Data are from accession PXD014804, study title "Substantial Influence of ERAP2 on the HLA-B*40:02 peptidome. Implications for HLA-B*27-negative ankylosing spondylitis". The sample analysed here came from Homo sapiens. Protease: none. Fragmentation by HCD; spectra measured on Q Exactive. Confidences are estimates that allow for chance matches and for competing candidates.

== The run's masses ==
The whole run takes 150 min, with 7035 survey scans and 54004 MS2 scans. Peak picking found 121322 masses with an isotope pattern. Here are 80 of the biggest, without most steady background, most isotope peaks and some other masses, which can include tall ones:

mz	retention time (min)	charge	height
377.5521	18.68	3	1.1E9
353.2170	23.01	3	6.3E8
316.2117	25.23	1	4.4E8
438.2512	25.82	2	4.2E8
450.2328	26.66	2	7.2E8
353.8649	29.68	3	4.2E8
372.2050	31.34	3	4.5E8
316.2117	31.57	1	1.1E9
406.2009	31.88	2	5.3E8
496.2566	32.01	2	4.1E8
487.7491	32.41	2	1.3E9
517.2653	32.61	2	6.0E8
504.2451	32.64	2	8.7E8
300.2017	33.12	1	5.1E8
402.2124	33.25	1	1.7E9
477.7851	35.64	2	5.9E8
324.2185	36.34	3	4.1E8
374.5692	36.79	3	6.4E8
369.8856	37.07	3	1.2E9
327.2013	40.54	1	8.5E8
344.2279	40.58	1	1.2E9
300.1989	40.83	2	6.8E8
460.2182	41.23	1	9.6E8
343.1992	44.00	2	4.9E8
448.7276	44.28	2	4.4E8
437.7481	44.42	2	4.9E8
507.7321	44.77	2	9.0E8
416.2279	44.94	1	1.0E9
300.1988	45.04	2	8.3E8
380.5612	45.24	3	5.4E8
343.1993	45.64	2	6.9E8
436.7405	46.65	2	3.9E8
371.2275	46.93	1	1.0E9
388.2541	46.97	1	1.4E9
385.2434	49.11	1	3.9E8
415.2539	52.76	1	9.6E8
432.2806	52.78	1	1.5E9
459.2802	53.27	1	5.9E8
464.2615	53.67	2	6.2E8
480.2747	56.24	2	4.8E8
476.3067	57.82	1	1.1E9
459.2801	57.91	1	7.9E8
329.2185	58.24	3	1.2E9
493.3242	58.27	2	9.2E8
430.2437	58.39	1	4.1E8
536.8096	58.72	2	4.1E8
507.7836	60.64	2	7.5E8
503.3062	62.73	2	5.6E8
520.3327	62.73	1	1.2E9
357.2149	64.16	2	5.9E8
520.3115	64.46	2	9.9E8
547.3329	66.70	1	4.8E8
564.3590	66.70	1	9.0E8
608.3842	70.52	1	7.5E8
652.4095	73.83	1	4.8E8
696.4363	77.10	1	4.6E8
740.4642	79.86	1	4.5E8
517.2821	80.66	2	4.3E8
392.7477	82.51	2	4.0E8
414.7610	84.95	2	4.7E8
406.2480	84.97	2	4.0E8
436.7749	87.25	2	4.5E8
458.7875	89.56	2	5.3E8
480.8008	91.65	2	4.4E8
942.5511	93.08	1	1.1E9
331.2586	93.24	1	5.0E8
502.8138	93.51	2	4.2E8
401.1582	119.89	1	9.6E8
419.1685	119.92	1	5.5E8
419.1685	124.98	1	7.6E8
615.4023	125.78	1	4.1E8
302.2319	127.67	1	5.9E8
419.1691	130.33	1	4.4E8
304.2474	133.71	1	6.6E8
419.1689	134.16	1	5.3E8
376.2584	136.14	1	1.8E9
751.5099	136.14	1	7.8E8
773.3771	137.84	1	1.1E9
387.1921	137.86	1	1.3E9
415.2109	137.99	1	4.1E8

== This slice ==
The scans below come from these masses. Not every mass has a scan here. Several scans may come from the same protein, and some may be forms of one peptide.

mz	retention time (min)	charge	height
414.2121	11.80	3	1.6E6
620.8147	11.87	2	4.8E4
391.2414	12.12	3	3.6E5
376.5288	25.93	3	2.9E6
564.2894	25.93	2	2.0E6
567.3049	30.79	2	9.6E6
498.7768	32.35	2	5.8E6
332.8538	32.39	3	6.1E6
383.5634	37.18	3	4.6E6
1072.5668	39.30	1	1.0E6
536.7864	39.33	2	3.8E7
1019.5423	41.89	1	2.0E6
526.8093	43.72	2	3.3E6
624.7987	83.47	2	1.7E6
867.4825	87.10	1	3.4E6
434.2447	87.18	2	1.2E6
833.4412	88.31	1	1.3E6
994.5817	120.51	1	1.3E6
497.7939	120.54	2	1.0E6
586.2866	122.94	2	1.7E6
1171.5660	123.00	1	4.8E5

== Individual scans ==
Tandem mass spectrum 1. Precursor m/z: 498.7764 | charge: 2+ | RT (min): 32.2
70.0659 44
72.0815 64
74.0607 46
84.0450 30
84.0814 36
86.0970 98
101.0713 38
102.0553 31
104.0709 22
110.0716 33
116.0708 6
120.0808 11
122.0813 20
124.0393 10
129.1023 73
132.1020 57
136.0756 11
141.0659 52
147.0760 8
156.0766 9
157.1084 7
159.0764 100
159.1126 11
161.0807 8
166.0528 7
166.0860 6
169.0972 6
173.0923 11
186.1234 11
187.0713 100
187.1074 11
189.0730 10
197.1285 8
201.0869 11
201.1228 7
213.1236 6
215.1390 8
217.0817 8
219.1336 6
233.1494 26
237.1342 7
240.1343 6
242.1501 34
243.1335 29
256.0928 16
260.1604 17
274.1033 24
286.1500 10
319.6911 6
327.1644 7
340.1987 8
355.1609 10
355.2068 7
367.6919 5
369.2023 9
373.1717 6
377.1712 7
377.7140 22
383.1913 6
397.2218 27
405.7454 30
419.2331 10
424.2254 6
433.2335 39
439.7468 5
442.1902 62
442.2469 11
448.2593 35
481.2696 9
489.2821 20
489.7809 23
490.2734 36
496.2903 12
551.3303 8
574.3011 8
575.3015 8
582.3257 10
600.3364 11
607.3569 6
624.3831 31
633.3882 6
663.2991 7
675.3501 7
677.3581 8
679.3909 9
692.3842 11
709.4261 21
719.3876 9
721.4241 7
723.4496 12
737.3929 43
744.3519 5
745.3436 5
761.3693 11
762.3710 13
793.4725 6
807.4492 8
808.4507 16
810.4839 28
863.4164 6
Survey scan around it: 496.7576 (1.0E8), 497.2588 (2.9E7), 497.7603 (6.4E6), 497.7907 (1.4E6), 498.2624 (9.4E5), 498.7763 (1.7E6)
Candidate: GESVKVHQL
Estimated probability: 99%
Source protein: Regulator of nonsense transcripts 2 (UPF2, Q9HAU5)
Marked peaks: Imm-V 72.0815; Imm-E-H2O 84.0450; Imm-K-NH3 84.0814; Imm-L/I 86.0970; Imm-Q 101.0713; Imm-E 102.0553; Imm-H 110.0716; y1 132.1020; a2 159.0764; int(SV-CO) 159.1126; int(SV-H2O) 169.0972; b2 187.0713; int(SV) 187.1074; int(ES) 217.0817; int(VH) 237.1342; y4-NH3 2+ 240.1343; y2-H2O 242.1501; y2-NH3 243.1335; b3-H2O 256.0928; y2 260.1604; b3 274.1033; b4-H2O 355.1609; b7 2+ 369.2023; b4 373.1717; y3 397.2218; y7 2+ 405.7454; b8-H2O 2+ 424.2254; b8 2+ 433.2335; y4 496.2903; b6-H2O 582.3257; b6 600.3364; y5-NH3 607.3569; y5 624.3831; b7-H2O 719.3876; y6 723.4496; b7 737.3929; y7 810.4839

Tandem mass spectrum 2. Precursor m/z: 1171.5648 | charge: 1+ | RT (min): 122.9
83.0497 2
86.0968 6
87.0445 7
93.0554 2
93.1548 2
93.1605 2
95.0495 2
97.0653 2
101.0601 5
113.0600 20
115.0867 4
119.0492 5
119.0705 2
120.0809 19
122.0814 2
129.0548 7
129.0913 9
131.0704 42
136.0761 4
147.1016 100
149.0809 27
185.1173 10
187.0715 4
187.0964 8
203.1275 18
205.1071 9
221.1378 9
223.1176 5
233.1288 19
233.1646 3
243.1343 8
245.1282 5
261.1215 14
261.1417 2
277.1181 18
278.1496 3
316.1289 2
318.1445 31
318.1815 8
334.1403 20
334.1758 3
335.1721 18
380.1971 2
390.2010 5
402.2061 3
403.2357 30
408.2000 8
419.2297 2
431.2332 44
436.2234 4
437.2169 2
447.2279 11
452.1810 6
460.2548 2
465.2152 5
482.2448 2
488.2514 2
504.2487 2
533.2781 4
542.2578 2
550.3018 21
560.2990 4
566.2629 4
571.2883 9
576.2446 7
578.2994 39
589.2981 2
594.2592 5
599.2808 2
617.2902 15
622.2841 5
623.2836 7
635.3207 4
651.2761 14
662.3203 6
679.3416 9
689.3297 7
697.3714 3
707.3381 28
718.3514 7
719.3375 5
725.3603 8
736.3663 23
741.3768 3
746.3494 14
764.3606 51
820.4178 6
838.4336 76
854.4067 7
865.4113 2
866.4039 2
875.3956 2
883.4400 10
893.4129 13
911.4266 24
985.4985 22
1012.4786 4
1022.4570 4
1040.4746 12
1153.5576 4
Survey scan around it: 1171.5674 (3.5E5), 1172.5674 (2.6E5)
Candidate: GEFPYGLFEL
Estimated probability: 99%
Source protein: Lathosterol oxidase (SC5D, O75845)
Marked peaks: Imm-L/I 86.0968; Imm-F 120.0809; Imm-Y 136.0761; b2 187.0715; y2-H2O 243.1343; y2 261.1417; int(PYG) 318.1445; int(GLF) 318.1815; b3 334.1403; int(YGL) 334.1758; y3-H2O 390.2010; int(FPYG) 465.2152; y5-H2O 560.2990; a5 566.2629; b5-H2O 576.2446; int(PYGLF) 578.2994; b5 594.2592; a6 623.2836; b6 651.2761; int(PYGLFE) 707.3381; a7 736.3663; y6 741.3768; b7-H2O 746.3494; b7 764.3606; y7-H2O 820.4178; y7 838.4336; a8 883.4400; b8-H2O 893.4129; b8 911.4266; y8 985.4985; a9 1012.4786; b9-H2O 1022.4570; b9 1040.4746; precursor-H2O 1153.5576

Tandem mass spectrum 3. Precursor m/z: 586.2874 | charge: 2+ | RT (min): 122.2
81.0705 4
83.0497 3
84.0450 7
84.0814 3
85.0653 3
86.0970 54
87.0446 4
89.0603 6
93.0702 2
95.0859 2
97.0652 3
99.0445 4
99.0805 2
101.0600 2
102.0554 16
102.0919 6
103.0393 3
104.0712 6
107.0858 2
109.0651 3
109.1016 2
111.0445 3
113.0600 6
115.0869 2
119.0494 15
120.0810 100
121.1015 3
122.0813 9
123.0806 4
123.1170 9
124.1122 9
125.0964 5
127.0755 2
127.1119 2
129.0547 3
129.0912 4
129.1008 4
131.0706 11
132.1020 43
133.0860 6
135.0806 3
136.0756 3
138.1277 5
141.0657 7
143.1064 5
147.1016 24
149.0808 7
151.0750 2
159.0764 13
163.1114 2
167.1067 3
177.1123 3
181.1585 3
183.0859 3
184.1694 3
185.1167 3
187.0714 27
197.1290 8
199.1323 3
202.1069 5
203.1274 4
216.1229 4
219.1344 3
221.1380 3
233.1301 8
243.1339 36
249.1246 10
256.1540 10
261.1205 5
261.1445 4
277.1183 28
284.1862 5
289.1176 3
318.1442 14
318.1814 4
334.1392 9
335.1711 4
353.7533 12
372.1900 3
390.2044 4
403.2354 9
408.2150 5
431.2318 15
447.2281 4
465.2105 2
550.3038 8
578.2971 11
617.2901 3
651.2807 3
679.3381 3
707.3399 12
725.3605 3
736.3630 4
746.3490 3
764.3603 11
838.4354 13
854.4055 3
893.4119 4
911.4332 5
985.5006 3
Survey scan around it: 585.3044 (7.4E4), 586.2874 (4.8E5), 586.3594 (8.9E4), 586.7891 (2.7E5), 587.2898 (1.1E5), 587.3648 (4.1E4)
Same neutral mass as scan 2, in a different charge state. The peaks in common include scan 2's b2, b3, b6, b7, b8, y2, y7 and y8.
Candidate: GEFPYGLFEL
Estimated probability: 99%
Source protein: Lathosterol oxidase (SC5D, O75845)
Marked peaks: Imm-E-H2O 84.0450; Imm-L/I 86.0970; Imm-E 102.0554; Imm-F 120.0810; y1 132.1020; Imm-Y 136.0756; a2 159.0764; b2 187.0714; y2-H2O 243.1339; int(EF-CO) 249.1246; y2 261.1445; int(EF) 277.1183; int(PYG) 318.1442; int(GLF) 318.1814; b3 334.1392; y3-H2O 390.2044; y3 408.2150; int(PYGL) 431.2318; int(FPYG) 465.2105; int(PYGLF) 578.2971; b6 651.2807; int(PYGLFE) 707.3399; a7 736.3630; b7-H2O 746.3490; b7 764.3603; y7 838.4354; b8-H2O 893.4119; b8 911.4332; y8 985.5006

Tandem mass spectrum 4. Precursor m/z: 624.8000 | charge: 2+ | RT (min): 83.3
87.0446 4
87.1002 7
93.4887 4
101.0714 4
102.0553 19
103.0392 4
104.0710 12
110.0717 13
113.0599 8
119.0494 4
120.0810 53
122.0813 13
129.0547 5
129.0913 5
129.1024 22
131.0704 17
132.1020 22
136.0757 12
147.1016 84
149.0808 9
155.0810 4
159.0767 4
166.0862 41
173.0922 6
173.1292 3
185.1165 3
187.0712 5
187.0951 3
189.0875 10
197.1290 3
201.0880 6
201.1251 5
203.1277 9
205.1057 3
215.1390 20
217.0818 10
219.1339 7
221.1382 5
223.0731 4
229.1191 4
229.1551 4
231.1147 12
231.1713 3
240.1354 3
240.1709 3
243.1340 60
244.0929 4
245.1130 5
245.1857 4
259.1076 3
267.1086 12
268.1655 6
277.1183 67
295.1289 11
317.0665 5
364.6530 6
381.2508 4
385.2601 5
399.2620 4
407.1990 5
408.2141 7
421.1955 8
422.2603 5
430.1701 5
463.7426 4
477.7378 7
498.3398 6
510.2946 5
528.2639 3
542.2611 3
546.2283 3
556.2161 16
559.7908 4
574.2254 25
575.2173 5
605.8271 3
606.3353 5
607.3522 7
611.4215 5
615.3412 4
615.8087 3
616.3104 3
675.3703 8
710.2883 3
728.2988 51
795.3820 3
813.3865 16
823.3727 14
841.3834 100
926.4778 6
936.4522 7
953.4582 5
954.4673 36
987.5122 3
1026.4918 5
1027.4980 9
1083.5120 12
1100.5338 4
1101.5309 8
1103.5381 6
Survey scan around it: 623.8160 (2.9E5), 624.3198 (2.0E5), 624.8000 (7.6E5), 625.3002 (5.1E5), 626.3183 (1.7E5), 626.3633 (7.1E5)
Candidate: HEYGSPGILEF
Estimated probability: 99%
Source protein: Cytoplasmic FMR1-interacting protein 1 (CYFIP1, Q7L576) (or a close relative)
Marked peaks: Imm-E 102.0553; Imm-H 110.0717; Imm-F 120.0810; Imm-Y 136.0757; int(PG) 155.0810; y1 166.0862; int(LE-CO) 215.1390; int(LE) 243.1340; b2 267.1086; int(PGI) 268.1655; y2-H2O 277.1183; y2 295.1289; b7 2+ 364.6530; int(PGIL) 381.2508; y3 408.2141; b8 2+ 421.1955; b3 430.1701; b9 2+ 477.7378; int(PGILE) 510.2946; b10 2+ 542.2611; a5 546.2283; b5-H2O 556.2161; b5 574.2254; y6 675.3703; b7-H2O 710.2883; b7 728.2988; a8 813.3865; b8-H2O 823.3727; b8 841.3834; a9 926.4778; b9-H2O 936.4522; b9 954.4673; b10 1083.5120

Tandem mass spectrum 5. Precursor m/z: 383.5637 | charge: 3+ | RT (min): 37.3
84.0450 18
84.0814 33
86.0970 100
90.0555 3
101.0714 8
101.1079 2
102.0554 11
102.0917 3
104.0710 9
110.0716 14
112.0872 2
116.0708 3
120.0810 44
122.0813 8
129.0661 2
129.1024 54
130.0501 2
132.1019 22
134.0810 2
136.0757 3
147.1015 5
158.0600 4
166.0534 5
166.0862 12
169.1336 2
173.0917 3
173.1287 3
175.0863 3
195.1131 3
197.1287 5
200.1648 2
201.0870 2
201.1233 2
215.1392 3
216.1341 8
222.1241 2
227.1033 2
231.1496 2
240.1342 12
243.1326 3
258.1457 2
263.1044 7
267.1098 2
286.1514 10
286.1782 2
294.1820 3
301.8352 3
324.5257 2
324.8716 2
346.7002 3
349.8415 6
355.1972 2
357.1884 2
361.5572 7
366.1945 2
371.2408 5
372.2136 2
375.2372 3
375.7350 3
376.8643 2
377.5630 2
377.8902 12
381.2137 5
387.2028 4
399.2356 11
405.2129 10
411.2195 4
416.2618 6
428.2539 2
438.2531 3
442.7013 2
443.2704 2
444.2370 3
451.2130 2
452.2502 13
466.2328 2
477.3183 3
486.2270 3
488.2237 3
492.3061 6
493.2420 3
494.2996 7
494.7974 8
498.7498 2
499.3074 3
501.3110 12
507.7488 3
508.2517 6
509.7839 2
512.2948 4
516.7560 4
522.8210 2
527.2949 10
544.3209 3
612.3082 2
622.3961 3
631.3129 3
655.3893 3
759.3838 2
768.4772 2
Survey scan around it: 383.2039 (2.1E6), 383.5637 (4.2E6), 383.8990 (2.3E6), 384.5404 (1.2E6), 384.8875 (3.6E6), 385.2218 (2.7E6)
Candidate: RELQKLSKF
Estimated probability: 99%
Source protein: Aurora kinase A (AURKA, O14965)
Marked peaks: Imm-E-H2O 84.0450; Imm-K-NH3 84.0814; Imm-L/I 86.0970; Imm-Q 101.0714; Imm-K 101.1079; Imm-E 102.0554; Imm-R-NH3 112.0872; Imm-F 120.0810; y1 166.0862; b2 286.1514; y2 294.1820; a3 371.2408; y6 2+ 375.7350; precursor-H2O 3+ 377.5630; precursor-NH3 3+ 377.8902; y3 381.2137; b3 399.2356; b7 2+ 428.2539; b8 2+ 492.3061; y4 494.2996; b4 527.2949; y5 622.3961; b5 655.3893; b6 768.4772

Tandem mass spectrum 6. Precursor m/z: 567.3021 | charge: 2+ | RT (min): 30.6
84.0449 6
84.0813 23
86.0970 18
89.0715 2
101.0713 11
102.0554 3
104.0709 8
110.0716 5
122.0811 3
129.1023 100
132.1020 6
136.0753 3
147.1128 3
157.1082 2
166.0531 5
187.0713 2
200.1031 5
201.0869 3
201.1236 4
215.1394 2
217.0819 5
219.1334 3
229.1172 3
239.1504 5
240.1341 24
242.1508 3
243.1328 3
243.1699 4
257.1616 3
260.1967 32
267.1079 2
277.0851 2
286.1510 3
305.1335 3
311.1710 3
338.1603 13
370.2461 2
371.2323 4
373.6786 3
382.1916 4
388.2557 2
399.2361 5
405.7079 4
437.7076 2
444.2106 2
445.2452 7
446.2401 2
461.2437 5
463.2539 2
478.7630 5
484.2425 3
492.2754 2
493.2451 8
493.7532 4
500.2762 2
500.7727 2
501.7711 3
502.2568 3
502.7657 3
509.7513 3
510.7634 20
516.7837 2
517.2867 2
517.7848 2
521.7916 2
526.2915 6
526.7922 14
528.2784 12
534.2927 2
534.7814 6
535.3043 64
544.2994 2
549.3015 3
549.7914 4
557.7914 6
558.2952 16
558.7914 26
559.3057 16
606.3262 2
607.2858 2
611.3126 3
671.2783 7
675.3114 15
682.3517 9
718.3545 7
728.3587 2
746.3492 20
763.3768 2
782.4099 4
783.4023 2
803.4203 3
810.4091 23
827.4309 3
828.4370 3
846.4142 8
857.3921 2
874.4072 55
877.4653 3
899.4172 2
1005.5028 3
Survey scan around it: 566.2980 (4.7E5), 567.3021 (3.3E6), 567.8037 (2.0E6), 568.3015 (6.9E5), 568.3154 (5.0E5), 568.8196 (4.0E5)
Candidate: REIEM[Oxidation]AQKL
Estimated probability: 99%
Source protein: Focal adhesion kinase 1 (PTK2, Q05397)
Marked peaks: Imm-E-H2O 84.0449; Imm-K-NH3 84.0813; Imm-L/I 86.0970; Imm-Q 101.0713; Imm-E 102.0554; y1 132.1020; y2-NH3 243.1699; y2 260.1967; b2 286.1510; b5 2+ 338.1603; y3-H2O 370.2461; y3-NH3 371.2323; b6 2+ 373.6786; y3 388.2557; b3 399.2361; b7 2+ 437.7076; b8-NH3 2+ 493.2451; b4 528.2784; precursor-CH4SO 2+ 535.3043; precursor-H2O 2+ 558.2952; precursor-NH3 2+ 558.7914; y5 606.3262; b5-CH4SO 611.3126; b5 675.3114; b6-CH4SO 682.3517; a6 718.3545; b6 746.3492; b7-CH4SO 810.4091; a7 846.4142; b7 874.4072

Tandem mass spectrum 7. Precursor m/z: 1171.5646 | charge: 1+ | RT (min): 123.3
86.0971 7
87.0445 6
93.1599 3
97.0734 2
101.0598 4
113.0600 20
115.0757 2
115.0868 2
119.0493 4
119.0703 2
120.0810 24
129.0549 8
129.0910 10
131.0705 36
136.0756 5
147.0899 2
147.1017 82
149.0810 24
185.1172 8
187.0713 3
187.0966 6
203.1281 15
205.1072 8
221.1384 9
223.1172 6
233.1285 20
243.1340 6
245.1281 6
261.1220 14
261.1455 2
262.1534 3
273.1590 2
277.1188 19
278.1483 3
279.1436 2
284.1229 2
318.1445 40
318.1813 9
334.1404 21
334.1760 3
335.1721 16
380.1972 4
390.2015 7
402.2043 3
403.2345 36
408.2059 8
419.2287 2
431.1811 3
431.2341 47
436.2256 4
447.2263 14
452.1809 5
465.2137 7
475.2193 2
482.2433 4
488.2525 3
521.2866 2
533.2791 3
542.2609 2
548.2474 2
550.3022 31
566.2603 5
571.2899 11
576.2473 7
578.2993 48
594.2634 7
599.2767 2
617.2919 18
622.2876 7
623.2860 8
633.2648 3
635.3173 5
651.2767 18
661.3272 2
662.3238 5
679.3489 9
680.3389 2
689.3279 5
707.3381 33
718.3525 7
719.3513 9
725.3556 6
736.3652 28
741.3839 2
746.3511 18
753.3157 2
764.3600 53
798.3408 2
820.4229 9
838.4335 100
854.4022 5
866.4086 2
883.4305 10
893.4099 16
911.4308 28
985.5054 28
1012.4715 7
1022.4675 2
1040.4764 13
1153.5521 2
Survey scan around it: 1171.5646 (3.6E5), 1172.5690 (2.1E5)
Same precursor as scan 2 and at about the same time. The peaks in common include scan 2's b6, b7, b8, b9, y2, y6, y7 and y8.
Candidate: GEFPYGLFEL
Estimated probability: 99%
Source protein: Lathosterol oxidase (SC5D, O75845)
Marked peaks: Imm-L/I 86.0971; Imm-F 120.0810; Imm-Y 136.0756; b2 187.0713; y2-H2O 243.1340; y2 261.1455; int(PYG) 318.1445; int(GLF) 318.1813; b3 334.1404; int(YGL) 334.1760; y3-H2O 390.2015; y3 408.2059; int(GLFE) 447.2263; int(FPYG) 465.2137; a5 566.2603; b5-H2O 576.2473; int(PYGLF) 578.2993; b5 594.2634; a6 623.2860; b6-H2O 633.2648; b6 651.2767; int(PYGLFE) 707.3381; a7 736.3652; y6 741.3839; b7-H2O 746.3511; b7 764.3600; y7-H2O 820.4229; y7 838.4335; a8 883.4305; b8-H2O 893.4099; b8 911.4308; y8 985.5054; b9-H2O 1022.4675; b9 1040.4764; precursor-H2O 1153.5521

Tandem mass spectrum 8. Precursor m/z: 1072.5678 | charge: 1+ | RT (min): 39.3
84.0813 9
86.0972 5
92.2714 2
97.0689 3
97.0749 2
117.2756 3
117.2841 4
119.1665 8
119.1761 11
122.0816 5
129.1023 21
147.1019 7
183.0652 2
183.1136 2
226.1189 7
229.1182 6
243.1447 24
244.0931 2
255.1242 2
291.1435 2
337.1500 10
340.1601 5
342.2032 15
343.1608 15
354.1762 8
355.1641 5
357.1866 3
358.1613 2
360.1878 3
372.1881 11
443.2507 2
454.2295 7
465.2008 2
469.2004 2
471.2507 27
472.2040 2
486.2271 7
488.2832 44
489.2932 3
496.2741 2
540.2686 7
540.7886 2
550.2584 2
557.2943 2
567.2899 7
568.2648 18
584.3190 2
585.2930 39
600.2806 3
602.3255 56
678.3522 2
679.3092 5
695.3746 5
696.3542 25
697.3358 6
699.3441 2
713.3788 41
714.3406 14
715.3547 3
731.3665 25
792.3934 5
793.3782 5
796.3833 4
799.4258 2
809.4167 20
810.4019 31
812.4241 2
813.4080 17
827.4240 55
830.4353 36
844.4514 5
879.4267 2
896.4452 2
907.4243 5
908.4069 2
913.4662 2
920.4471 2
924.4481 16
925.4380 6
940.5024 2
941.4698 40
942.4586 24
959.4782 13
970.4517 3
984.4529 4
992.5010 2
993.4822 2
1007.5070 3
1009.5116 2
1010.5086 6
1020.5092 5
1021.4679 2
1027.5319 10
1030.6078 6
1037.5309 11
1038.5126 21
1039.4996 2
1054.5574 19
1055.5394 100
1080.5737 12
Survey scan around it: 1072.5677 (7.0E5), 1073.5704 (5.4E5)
Candidate: IEVENKNNL
Estimated probability: 99%
Source protein: UBX domain-containing protein 2A (UBXN2A, P68543)
Marked peaks: Imm-K-NH3 84.0813; Imm-L/I 86.0972; int(EV) 229.1182; int(NK) 243.1447; int(EN) 244.0931; b3 342.2032; int(VEN) 343.1608; int(ENK-H2O) 354.1762; int(NKN) 357.1866; int(EVE) 358.1613; y3 360.1878; int(ENK) 372.1881; a4 443.2507; b4 471.2507; int(EVEN) 472.2040; int(ENKN) 486.2271; y4 488.2832; a5 557.2943; b5-NH3 568.2648; b5 585.2930; y5 602.3255; b6-H2O 695.3746; b6-NH3 696.3542; b6 713.3788; y6-NH3 714.3406; y6 731.3665; a7 799.4258; b7-H2O 809.4167; b7-NH3 810.4019; y7-H2O 812.4241; y7-NH3 813.4080; b7 827.4240; y7 830.4353; b8-NH3 924.4481; b8 941.4698; y8-NH3 942.4586; y8 959.4782; precursor-H2O 1054.5574; precursor-NH3 1055.5394

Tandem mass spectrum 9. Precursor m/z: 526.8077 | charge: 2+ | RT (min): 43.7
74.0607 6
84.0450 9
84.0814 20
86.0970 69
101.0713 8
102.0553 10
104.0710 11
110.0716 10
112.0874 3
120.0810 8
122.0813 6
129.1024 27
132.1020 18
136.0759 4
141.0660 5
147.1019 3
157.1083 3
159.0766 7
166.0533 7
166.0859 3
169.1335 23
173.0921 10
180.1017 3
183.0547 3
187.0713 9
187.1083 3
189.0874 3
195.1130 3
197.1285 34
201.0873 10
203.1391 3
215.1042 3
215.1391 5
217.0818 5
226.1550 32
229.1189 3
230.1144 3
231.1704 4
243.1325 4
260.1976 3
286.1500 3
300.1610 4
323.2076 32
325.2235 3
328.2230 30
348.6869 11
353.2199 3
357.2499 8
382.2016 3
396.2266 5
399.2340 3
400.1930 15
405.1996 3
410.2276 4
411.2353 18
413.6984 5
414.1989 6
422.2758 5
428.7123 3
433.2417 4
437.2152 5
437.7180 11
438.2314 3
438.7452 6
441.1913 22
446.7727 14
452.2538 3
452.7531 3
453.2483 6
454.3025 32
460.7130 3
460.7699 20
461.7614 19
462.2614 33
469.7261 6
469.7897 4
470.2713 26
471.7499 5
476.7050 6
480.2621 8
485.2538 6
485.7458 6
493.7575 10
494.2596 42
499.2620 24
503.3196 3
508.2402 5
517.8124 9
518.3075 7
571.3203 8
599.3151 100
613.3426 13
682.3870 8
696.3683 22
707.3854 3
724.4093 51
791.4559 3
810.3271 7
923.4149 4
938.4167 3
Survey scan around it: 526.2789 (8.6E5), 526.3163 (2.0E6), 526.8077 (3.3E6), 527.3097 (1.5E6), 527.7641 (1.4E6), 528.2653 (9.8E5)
Candidate: REIAEPPKI
Estimated probability: 99%
Source protein: Myosin-binding protein C, fast-type (MYBPC2, Q14324)
Marked peaks: Imm-E-H2O 84.0450; Imm-K-NH3 84.0814; Imm-L/I 86.0970; Imm-E 102.0553; Imm-R-NH3 112.0874; y1 132.1020; y2 260.1976; b2 286.1500; b5 2+ 300.1610; int(PPK) 323.2076; b6 2+ 348.6869; y3 357.2499; b3 399.2340; int(EPPK) 452.2538; b8-NH3 2+ 452.7531; b4-NH3 453.2483; y4 454.3025; b4 470.2713; a5 571.3203; b5 599.3151; b6 696.3683

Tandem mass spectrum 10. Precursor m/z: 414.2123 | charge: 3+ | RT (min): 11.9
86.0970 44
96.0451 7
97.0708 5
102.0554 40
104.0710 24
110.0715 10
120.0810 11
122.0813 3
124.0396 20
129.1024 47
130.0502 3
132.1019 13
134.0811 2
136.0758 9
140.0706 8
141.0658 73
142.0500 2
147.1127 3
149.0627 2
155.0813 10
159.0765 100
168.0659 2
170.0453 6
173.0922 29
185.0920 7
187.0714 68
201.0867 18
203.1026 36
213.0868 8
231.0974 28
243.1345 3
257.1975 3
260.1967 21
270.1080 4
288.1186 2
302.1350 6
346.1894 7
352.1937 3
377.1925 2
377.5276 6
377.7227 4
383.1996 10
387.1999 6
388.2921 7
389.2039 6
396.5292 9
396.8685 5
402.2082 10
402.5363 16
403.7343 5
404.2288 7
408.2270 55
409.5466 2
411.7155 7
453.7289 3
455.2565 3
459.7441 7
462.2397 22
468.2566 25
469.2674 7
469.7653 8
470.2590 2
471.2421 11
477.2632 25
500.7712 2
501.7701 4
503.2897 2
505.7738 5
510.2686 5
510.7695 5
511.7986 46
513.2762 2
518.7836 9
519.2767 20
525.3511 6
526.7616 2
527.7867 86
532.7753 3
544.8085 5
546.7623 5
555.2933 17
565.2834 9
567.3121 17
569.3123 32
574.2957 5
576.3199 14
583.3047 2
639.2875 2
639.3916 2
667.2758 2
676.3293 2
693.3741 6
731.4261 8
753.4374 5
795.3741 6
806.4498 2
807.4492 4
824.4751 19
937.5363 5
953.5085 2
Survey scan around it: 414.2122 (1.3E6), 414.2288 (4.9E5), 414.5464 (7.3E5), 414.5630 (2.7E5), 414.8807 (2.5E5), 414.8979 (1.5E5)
Candidate: GETEANNHKKL
Estimated probability: 90%
Source protein: SUMO-activating enzyme subunit 2 (UBA2, Q9UBT2)
Marked peaks: Imm-L/I 86.0970; Imm-E 102.0554; Imm-H 110.0715; y1 132.1019; a2 159.0765; b2 187.0714; y2 260.1967; b3-H2O 270.1080; b3 288.1186; int(TEA) 302.1350; y9 3+ 352.1937; y3 388.2921; y7-NH3 2+ 404.2288; y8-H2O 2+ 468.2566; y8 2+ 477.2632; y9-H2O 2+ 518.7836; y9-NH3 2+ 519.2767; y4 525.3511; y9 2+ 527.7867; b10-NH3 2+ 546.7623; y10-H2O 2+ 583.3047; y5 639.3916; y6 753.4374; y7-NH3 807.4492; y7 824.4751; y8 953.5085

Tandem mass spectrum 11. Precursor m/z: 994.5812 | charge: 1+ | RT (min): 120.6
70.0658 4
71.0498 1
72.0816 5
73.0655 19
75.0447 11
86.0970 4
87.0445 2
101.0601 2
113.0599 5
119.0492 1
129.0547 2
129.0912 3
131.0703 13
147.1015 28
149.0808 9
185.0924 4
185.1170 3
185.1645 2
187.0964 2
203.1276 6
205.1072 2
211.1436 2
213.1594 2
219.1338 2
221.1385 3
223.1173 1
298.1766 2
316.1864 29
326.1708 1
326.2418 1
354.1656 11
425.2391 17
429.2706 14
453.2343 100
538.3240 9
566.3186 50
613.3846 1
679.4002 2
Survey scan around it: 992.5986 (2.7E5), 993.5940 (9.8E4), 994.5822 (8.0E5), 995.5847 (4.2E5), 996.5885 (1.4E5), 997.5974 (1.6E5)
Candidate: [Gln->pyro-Glu]-QEIVILPSL
Estimated probability: 99%
Source protein: Spastin (SPAST, Q9UBP0)
Marked peaks: Imm-P 70.0658; Imm-V 72.0816; Imm-L/I 86.0970; int(PS) 185.0924; int(IV-CO) 185.1645; int(LP) 211.1436; int(IV) 213.1594; y2 219.1338; y3-H2O 298.1766; y3 316.1864; a3 326.1708; int(IVI) 326.2418; b3 354.1656; a4 425.2391; y4 429.2706; b4 453.2343; a5 538.3240; b5 566.3186; b6 679.4002

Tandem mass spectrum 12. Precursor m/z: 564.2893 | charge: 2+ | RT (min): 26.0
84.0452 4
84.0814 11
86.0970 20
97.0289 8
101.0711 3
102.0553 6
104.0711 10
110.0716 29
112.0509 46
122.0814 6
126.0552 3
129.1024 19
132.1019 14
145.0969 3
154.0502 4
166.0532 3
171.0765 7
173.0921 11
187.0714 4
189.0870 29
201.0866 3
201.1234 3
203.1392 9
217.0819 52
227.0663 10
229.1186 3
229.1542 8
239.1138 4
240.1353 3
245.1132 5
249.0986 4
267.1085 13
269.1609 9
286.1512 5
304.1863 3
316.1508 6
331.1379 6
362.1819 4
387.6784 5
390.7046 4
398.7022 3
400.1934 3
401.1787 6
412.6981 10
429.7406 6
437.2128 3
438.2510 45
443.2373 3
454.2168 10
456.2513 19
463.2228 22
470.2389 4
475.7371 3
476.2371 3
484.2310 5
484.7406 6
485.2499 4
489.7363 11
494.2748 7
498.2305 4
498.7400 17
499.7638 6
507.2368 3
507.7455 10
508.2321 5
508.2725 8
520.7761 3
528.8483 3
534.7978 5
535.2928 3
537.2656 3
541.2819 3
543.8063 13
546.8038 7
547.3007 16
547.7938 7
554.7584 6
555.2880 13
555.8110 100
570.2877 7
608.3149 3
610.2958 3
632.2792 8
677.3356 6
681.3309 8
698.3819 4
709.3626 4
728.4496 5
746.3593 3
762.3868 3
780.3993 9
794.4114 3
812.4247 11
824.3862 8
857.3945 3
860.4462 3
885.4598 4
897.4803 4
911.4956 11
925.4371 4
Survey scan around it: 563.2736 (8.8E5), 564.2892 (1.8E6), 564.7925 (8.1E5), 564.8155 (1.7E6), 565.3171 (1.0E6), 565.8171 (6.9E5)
Candidate: SEVNKHETAL
Estimated probability: 99%
Source protein: Serine protease FAM111B (FAM111B, Q6SJ93)
Marked peaks: Imm-E-H2O 84.0452; Imm-K-NH3 84.0814; Imm-L/I 86.0970; Imm-E 102.0553; Imm-H 110.0716; y1 132.1019; a2 189.0870; y2 203.1392; b2 217.0819; y3 304.1863; b3 316.1508; b7 2+ 412.6981; b8-H2O 2+ 454.2168; y8 2+ 456.2513; b8 2+ 463.2228; b9-H2O 2+ 489.7363; b9 2+ 498.7400; y9 2+ 520.7761; precursor-H2O 2+ 555.2880; y5 570.2877; b6-H2O 677.3356; y6 698.3819; y7-H2O 794.4114; y7 812.4247; b7 824.3862; y8 911.4956; b8 925.4371

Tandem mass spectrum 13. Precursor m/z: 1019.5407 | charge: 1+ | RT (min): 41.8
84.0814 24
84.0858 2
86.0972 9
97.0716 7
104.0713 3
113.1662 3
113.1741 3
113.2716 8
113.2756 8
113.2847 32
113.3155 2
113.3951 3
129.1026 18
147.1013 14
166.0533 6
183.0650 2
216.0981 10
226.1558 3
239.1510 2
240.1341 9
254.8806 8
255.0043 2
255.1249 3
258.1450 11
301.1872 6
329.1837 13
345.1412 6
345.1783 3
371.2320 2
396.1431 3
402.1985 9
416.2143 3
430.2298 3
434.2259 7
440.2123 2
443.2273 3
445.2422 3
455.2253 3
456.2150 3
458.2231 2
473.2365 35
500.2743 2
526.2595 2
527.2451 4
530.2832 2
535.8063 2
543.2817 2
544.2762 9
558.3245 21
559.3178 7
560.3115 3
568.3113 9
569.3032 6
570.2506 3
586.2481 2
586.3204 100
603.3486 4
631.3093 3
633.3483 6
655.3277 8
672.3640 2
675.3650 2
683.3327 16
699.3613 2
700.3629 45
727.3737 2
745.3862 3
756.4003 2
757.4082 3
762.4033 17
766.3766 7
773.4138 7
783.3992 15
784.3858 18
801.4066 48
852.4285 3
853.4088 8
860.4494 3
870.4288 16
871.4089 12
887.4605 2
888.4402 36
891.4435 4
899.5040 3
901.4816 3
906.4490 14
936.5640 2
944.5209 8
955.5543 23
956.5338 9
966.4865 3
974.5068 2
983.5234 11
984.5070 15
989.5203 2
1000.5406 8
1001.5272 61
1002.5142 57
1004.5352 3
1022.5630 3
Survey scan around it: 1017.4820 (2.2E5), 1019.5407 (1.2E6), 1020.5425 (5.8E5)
Candidate: KESGAINTSL
Estimated probability: 99%
Source protein: Kinesin-like protein KIF22 (KIF22, Q14807)
Marked peaks: Imm-K-NH3 84.0814; Imm-L/I 86.0972; int(NT) 216.0981; b2 258.1450; int(INT) 329.1837; int(ESGA) 345.1412; b3 345.1783; b4 402.1985; y4-H2O 416.2143; y4 434.2259; a5 445.2422; b5-H2O 455.2253; b5-NH3 456.2150; b5 473.2365; y5-NH3 530.2832; a6 558.3245; b6-H2O 568.3113; b6 586.3204; a7 672.3640; y7 675.3650; b7-NH3 683.3327; b7 700.3629; y8 762.4033; a8 773.4138; b8-H2O 783.3992; b8-NH3 784.3858; b8 801.4066; a9 860.4494; b9-H2O 870.4288; b9-NH3 871.4089; b9 888.4402; y9 891.4435; precursor-H2O 1001.5272; precursor-NH3 1002.5142

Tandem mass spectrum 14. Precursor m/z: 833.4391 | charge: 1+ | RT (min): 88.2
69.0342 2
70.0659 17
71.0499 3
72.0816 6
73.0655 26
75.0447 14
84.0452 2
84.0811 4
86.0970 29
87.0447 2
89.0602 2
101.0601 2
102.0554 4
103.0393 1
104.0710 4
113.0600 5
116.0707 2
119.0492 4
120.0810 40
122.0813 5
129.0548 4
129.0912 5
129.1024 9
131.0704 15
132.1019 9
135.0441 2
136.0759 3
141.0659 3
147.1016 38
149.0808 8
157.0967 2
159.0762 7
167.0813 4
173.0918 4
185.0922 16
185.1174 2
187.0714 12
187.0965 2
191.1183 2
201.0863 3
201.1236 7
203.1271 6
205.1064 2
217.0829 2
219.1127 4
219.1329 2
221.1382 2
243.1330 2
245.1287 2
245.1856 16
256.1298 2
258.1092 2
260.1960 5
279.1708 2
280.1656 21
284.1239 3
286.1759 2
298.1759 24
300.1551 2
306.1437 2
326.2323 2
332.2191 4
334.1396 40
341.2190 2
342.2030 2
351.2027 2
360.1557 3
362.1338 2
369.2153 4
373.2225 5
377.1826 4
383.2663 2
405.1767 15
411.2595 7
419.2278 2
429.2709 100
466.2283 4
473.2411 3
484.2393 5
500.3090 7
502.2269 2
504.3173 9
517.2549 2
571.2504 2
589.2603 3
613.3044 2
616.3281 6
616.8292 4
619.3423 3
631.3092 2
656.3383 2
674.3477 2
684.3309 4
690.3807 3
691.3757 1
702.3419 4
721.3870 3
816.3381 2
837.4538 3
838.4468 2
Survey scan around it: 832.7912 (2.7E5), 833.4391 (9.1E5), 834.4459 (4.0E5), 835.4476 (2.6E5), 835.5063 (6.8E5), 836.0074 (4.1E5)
Candidate: ADFAPSLL
Estimated probability: 99%
Source protein: Regulator of nonsense transcripts 2 (UPF2, Q9HAU5)
Marked peaks: Imm-P 70.0659; Imm-L/I 86.0970; Imm-F 120.0810; y1 132.1019; int(PS-CO) 157.0967; a2 159.0762; int(PS-H2O) 167.0813; int(PS) 185.0922; b2 187.0714; int(FA-CO) 191.1183; int(SL) 201.1236; int(FA) 219.1127; y2 245.1856; int(APS) 256.1298; int(PSL-H2O) 280.1656; int(PSL) 298.1759; a3 306.1437; y3 332.2191; b3 334.1396; int(APSL) 369.2153; a4 377.1826; b4 405.1767; y4-H2O 411.2595; y4 429.2709; y5 500.3090; b5 502.2269; b6-H2O 571.2504; b6 589.2603; a7 674.3477; b7-H2O 684.3309; b7 702.3419

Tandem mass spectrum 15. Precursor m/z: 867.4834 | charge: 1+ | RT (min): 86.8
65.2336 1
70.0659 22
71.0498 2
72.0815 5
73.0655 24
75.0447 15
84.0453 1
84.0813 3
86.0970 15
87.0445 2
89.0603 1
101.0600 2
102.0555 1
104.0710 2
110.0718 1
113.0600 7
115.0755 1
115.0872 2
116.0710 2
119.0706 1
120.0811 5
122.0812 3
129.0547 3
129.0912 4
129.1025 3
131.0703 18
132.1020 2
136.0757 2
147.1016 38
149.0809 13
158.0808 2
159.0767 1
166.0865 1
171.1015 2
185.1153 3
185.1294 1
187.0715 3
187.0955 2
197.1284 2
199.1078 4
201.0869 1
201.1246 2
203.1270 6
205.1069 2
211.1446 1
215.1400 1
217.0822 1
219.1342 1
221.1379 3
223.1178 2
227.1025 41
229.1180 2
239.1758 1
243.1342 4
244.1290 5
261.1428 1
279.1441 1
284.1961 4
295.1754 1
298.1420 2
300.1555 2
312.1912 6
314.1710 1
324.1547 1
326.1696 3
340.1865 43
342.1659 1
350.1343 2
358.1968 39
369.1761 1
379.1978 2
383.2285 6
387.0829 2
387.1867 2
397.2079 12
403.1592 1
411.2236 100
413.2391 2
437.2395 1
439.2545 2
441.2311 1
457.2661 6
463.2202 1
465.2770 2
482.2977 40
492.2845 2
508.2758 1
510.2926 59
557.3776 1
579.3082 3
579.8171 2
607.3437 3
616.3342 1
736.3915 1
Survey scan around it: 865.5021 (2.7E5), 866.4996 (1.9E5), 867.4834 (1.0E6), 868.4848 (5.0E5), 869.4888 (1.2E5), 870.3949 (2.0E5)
Candidate: PEIAVPEL
Estimated probability: 99%
Source protein: Ubiquitin-fold modifier-conjugating enzyme 1 (UFC1, Q9Y3C8)
Marked peaks: Imm-P 70.0659; Imm-V 72.0815; Imm-E-H2O 84.0453; Imm-L/I 86.0970; Imm-E 102.0555; y1 132.1020; int(IA) 185.1294; int(VP) 197.1284; a2 199.1078; b2 227.1025; y2-H2O 243.1342; y2 261.1428; int(IAV) 284.1961; a3 312.1912; int(EIA) 314.1710; int(VPE) 326.1696; b3 340.1865; y3 358.1968; a4 383.2285; int(AVPE) 397.2079; b4 411.2236; int(EIAV) 413.2391; y4-H2O 439.2545; y4 457.2661; a5 482.2977; b5-H2O 492.2845; b5 510.2926; b6 607.3437; b7 736.3915

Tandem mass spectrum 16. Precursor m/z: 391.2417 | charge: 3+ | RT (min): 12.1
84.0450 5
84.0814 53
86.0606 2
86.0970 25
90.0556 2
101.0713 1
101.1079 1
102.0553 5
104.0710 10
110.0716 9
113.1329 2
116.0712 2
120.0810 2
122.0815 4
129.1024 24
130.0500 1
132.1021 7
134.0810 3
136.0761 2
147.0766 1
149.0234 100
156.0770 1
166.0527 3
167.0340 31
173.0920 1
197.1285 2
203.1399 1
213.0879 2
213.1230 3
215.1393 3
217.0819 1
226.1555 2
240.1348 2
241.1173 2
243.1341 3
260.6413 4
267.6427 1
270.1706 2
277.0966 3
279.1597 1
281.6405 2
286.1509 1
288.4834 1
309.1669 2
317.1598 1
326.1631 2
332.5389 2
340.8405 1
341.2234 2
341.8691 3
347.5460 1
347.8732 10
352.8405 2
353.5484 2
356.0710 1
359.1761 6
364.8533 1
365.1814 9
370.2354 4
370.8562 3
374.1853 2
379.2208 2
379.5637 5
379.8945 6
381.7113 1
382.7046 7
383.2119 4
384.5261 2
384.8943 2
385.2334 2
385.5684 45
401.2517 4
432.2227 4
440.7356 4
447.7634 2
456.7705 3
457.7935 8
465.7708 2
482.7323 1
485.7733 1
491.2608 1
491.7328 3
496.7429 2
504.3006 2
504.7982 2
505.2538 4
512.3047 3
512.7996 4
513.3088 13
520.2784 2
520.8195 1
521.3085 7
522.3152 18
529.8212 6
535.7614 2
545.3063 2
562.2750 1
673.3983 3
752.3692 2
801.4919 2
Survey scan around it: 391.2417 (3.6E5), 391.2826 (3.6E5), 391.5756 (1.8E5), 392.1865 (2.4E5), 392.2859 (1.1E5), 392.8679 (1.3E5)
Candidate: KELKKRQEL
Estimated probability: 90%
Source protein: NBAS subunit of NRZ tethering complex (NBAS, A2RRP1)
Marked peaks: Imm-E-H2O 84.0450; Imm-K-NH3 84.0814; Imm-L/I 86.0970; Imm-Q 101.0713; a1 101.1079; Imm-E 102.0553; y1 132.1021; b2-H2O 240.1348; b2-NH3 241.1173; y2-H2O 243.1341; precursor-NH3 3+ 385.5684; y6 2+ 401.2517; y7 2+ 457.7935; b8-NH3 2+ 512.3047; y8-H2O 2+ 513.3088; b8 2+ 520.8195; y8 2+ 522.3152; y4 545.3063; y5 673.3983; y6 801.4919

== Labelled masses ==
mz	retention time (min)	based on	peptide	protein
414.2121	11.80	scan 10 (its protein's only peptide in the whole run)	GETEANNHKKL	UBA2 (rests on one peptide)
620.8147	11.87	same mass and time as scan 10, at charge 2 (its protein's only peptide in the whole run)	GETEANNHKKL	UBA2 (rests on one peptide)
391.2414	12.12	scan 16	KELKKRQEL	NBAS
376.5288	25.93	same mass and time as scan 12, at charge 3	SEVNKHETAL	FAM111B
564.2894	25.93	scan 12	SEVNKHETAL	FAM111B
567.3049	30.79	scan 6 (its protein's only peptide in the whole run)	REIEM[Oxidation]AQKL	PTK2 (rests on one peptide)
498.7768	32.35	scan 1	GESVKVHQL	UPF2
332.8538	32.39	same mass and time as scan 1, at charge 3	GESVKVHQL	UPF2
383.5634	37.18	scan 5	RELQKLSKF	AURKA
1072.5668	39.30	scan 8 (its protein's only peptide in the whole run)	IEVENKNNL	UBXN2A (rests on one peptide)
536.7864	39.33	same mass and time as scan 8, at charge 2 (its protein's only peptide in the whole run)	IEVENKNNL	UBXN2A (rests on one peptide)
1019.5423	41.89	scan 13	KESGAINTSL	KIF22
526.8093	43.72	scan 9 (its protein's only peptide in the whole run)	REIAEPPKI	MYBPC2 (rests on one peptide)
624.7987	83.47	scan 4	HEYGSPGILEF	CYFIP1 (or a close relative)
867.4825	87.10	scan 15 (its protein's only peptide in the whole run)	PEIAVPEL	UFC1 (rests on one peptide)
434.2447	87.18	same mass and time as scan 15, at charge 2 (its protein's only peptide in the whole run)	PEIAVPEL	UFC1 (rests on one peptide)
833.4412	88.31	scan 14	ADFAPSLL	UPF2
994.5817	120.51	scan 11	[Gln->pyro-Glu]-QEIVILPSL	SPAST
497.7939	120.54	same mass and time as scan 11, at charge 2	[Gln->pyro-Glu]-QEIVILPSL	SPAST
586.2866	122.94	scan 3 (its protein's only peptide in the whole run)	GEFPYGLFEL	SC5D (rests on one peptide)
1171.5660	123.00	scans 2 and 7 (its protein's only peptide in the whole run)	GEFPYGLFEL	SC5D (rests on one peptide)

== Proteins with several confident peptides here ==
- Scans 1 and 14: 2 peptides of Regulator of nonsense transcripts 2 (UPF2, Q9HAU5). These scans cover residues 234-241 and 1130-1138 of its 1272 residues.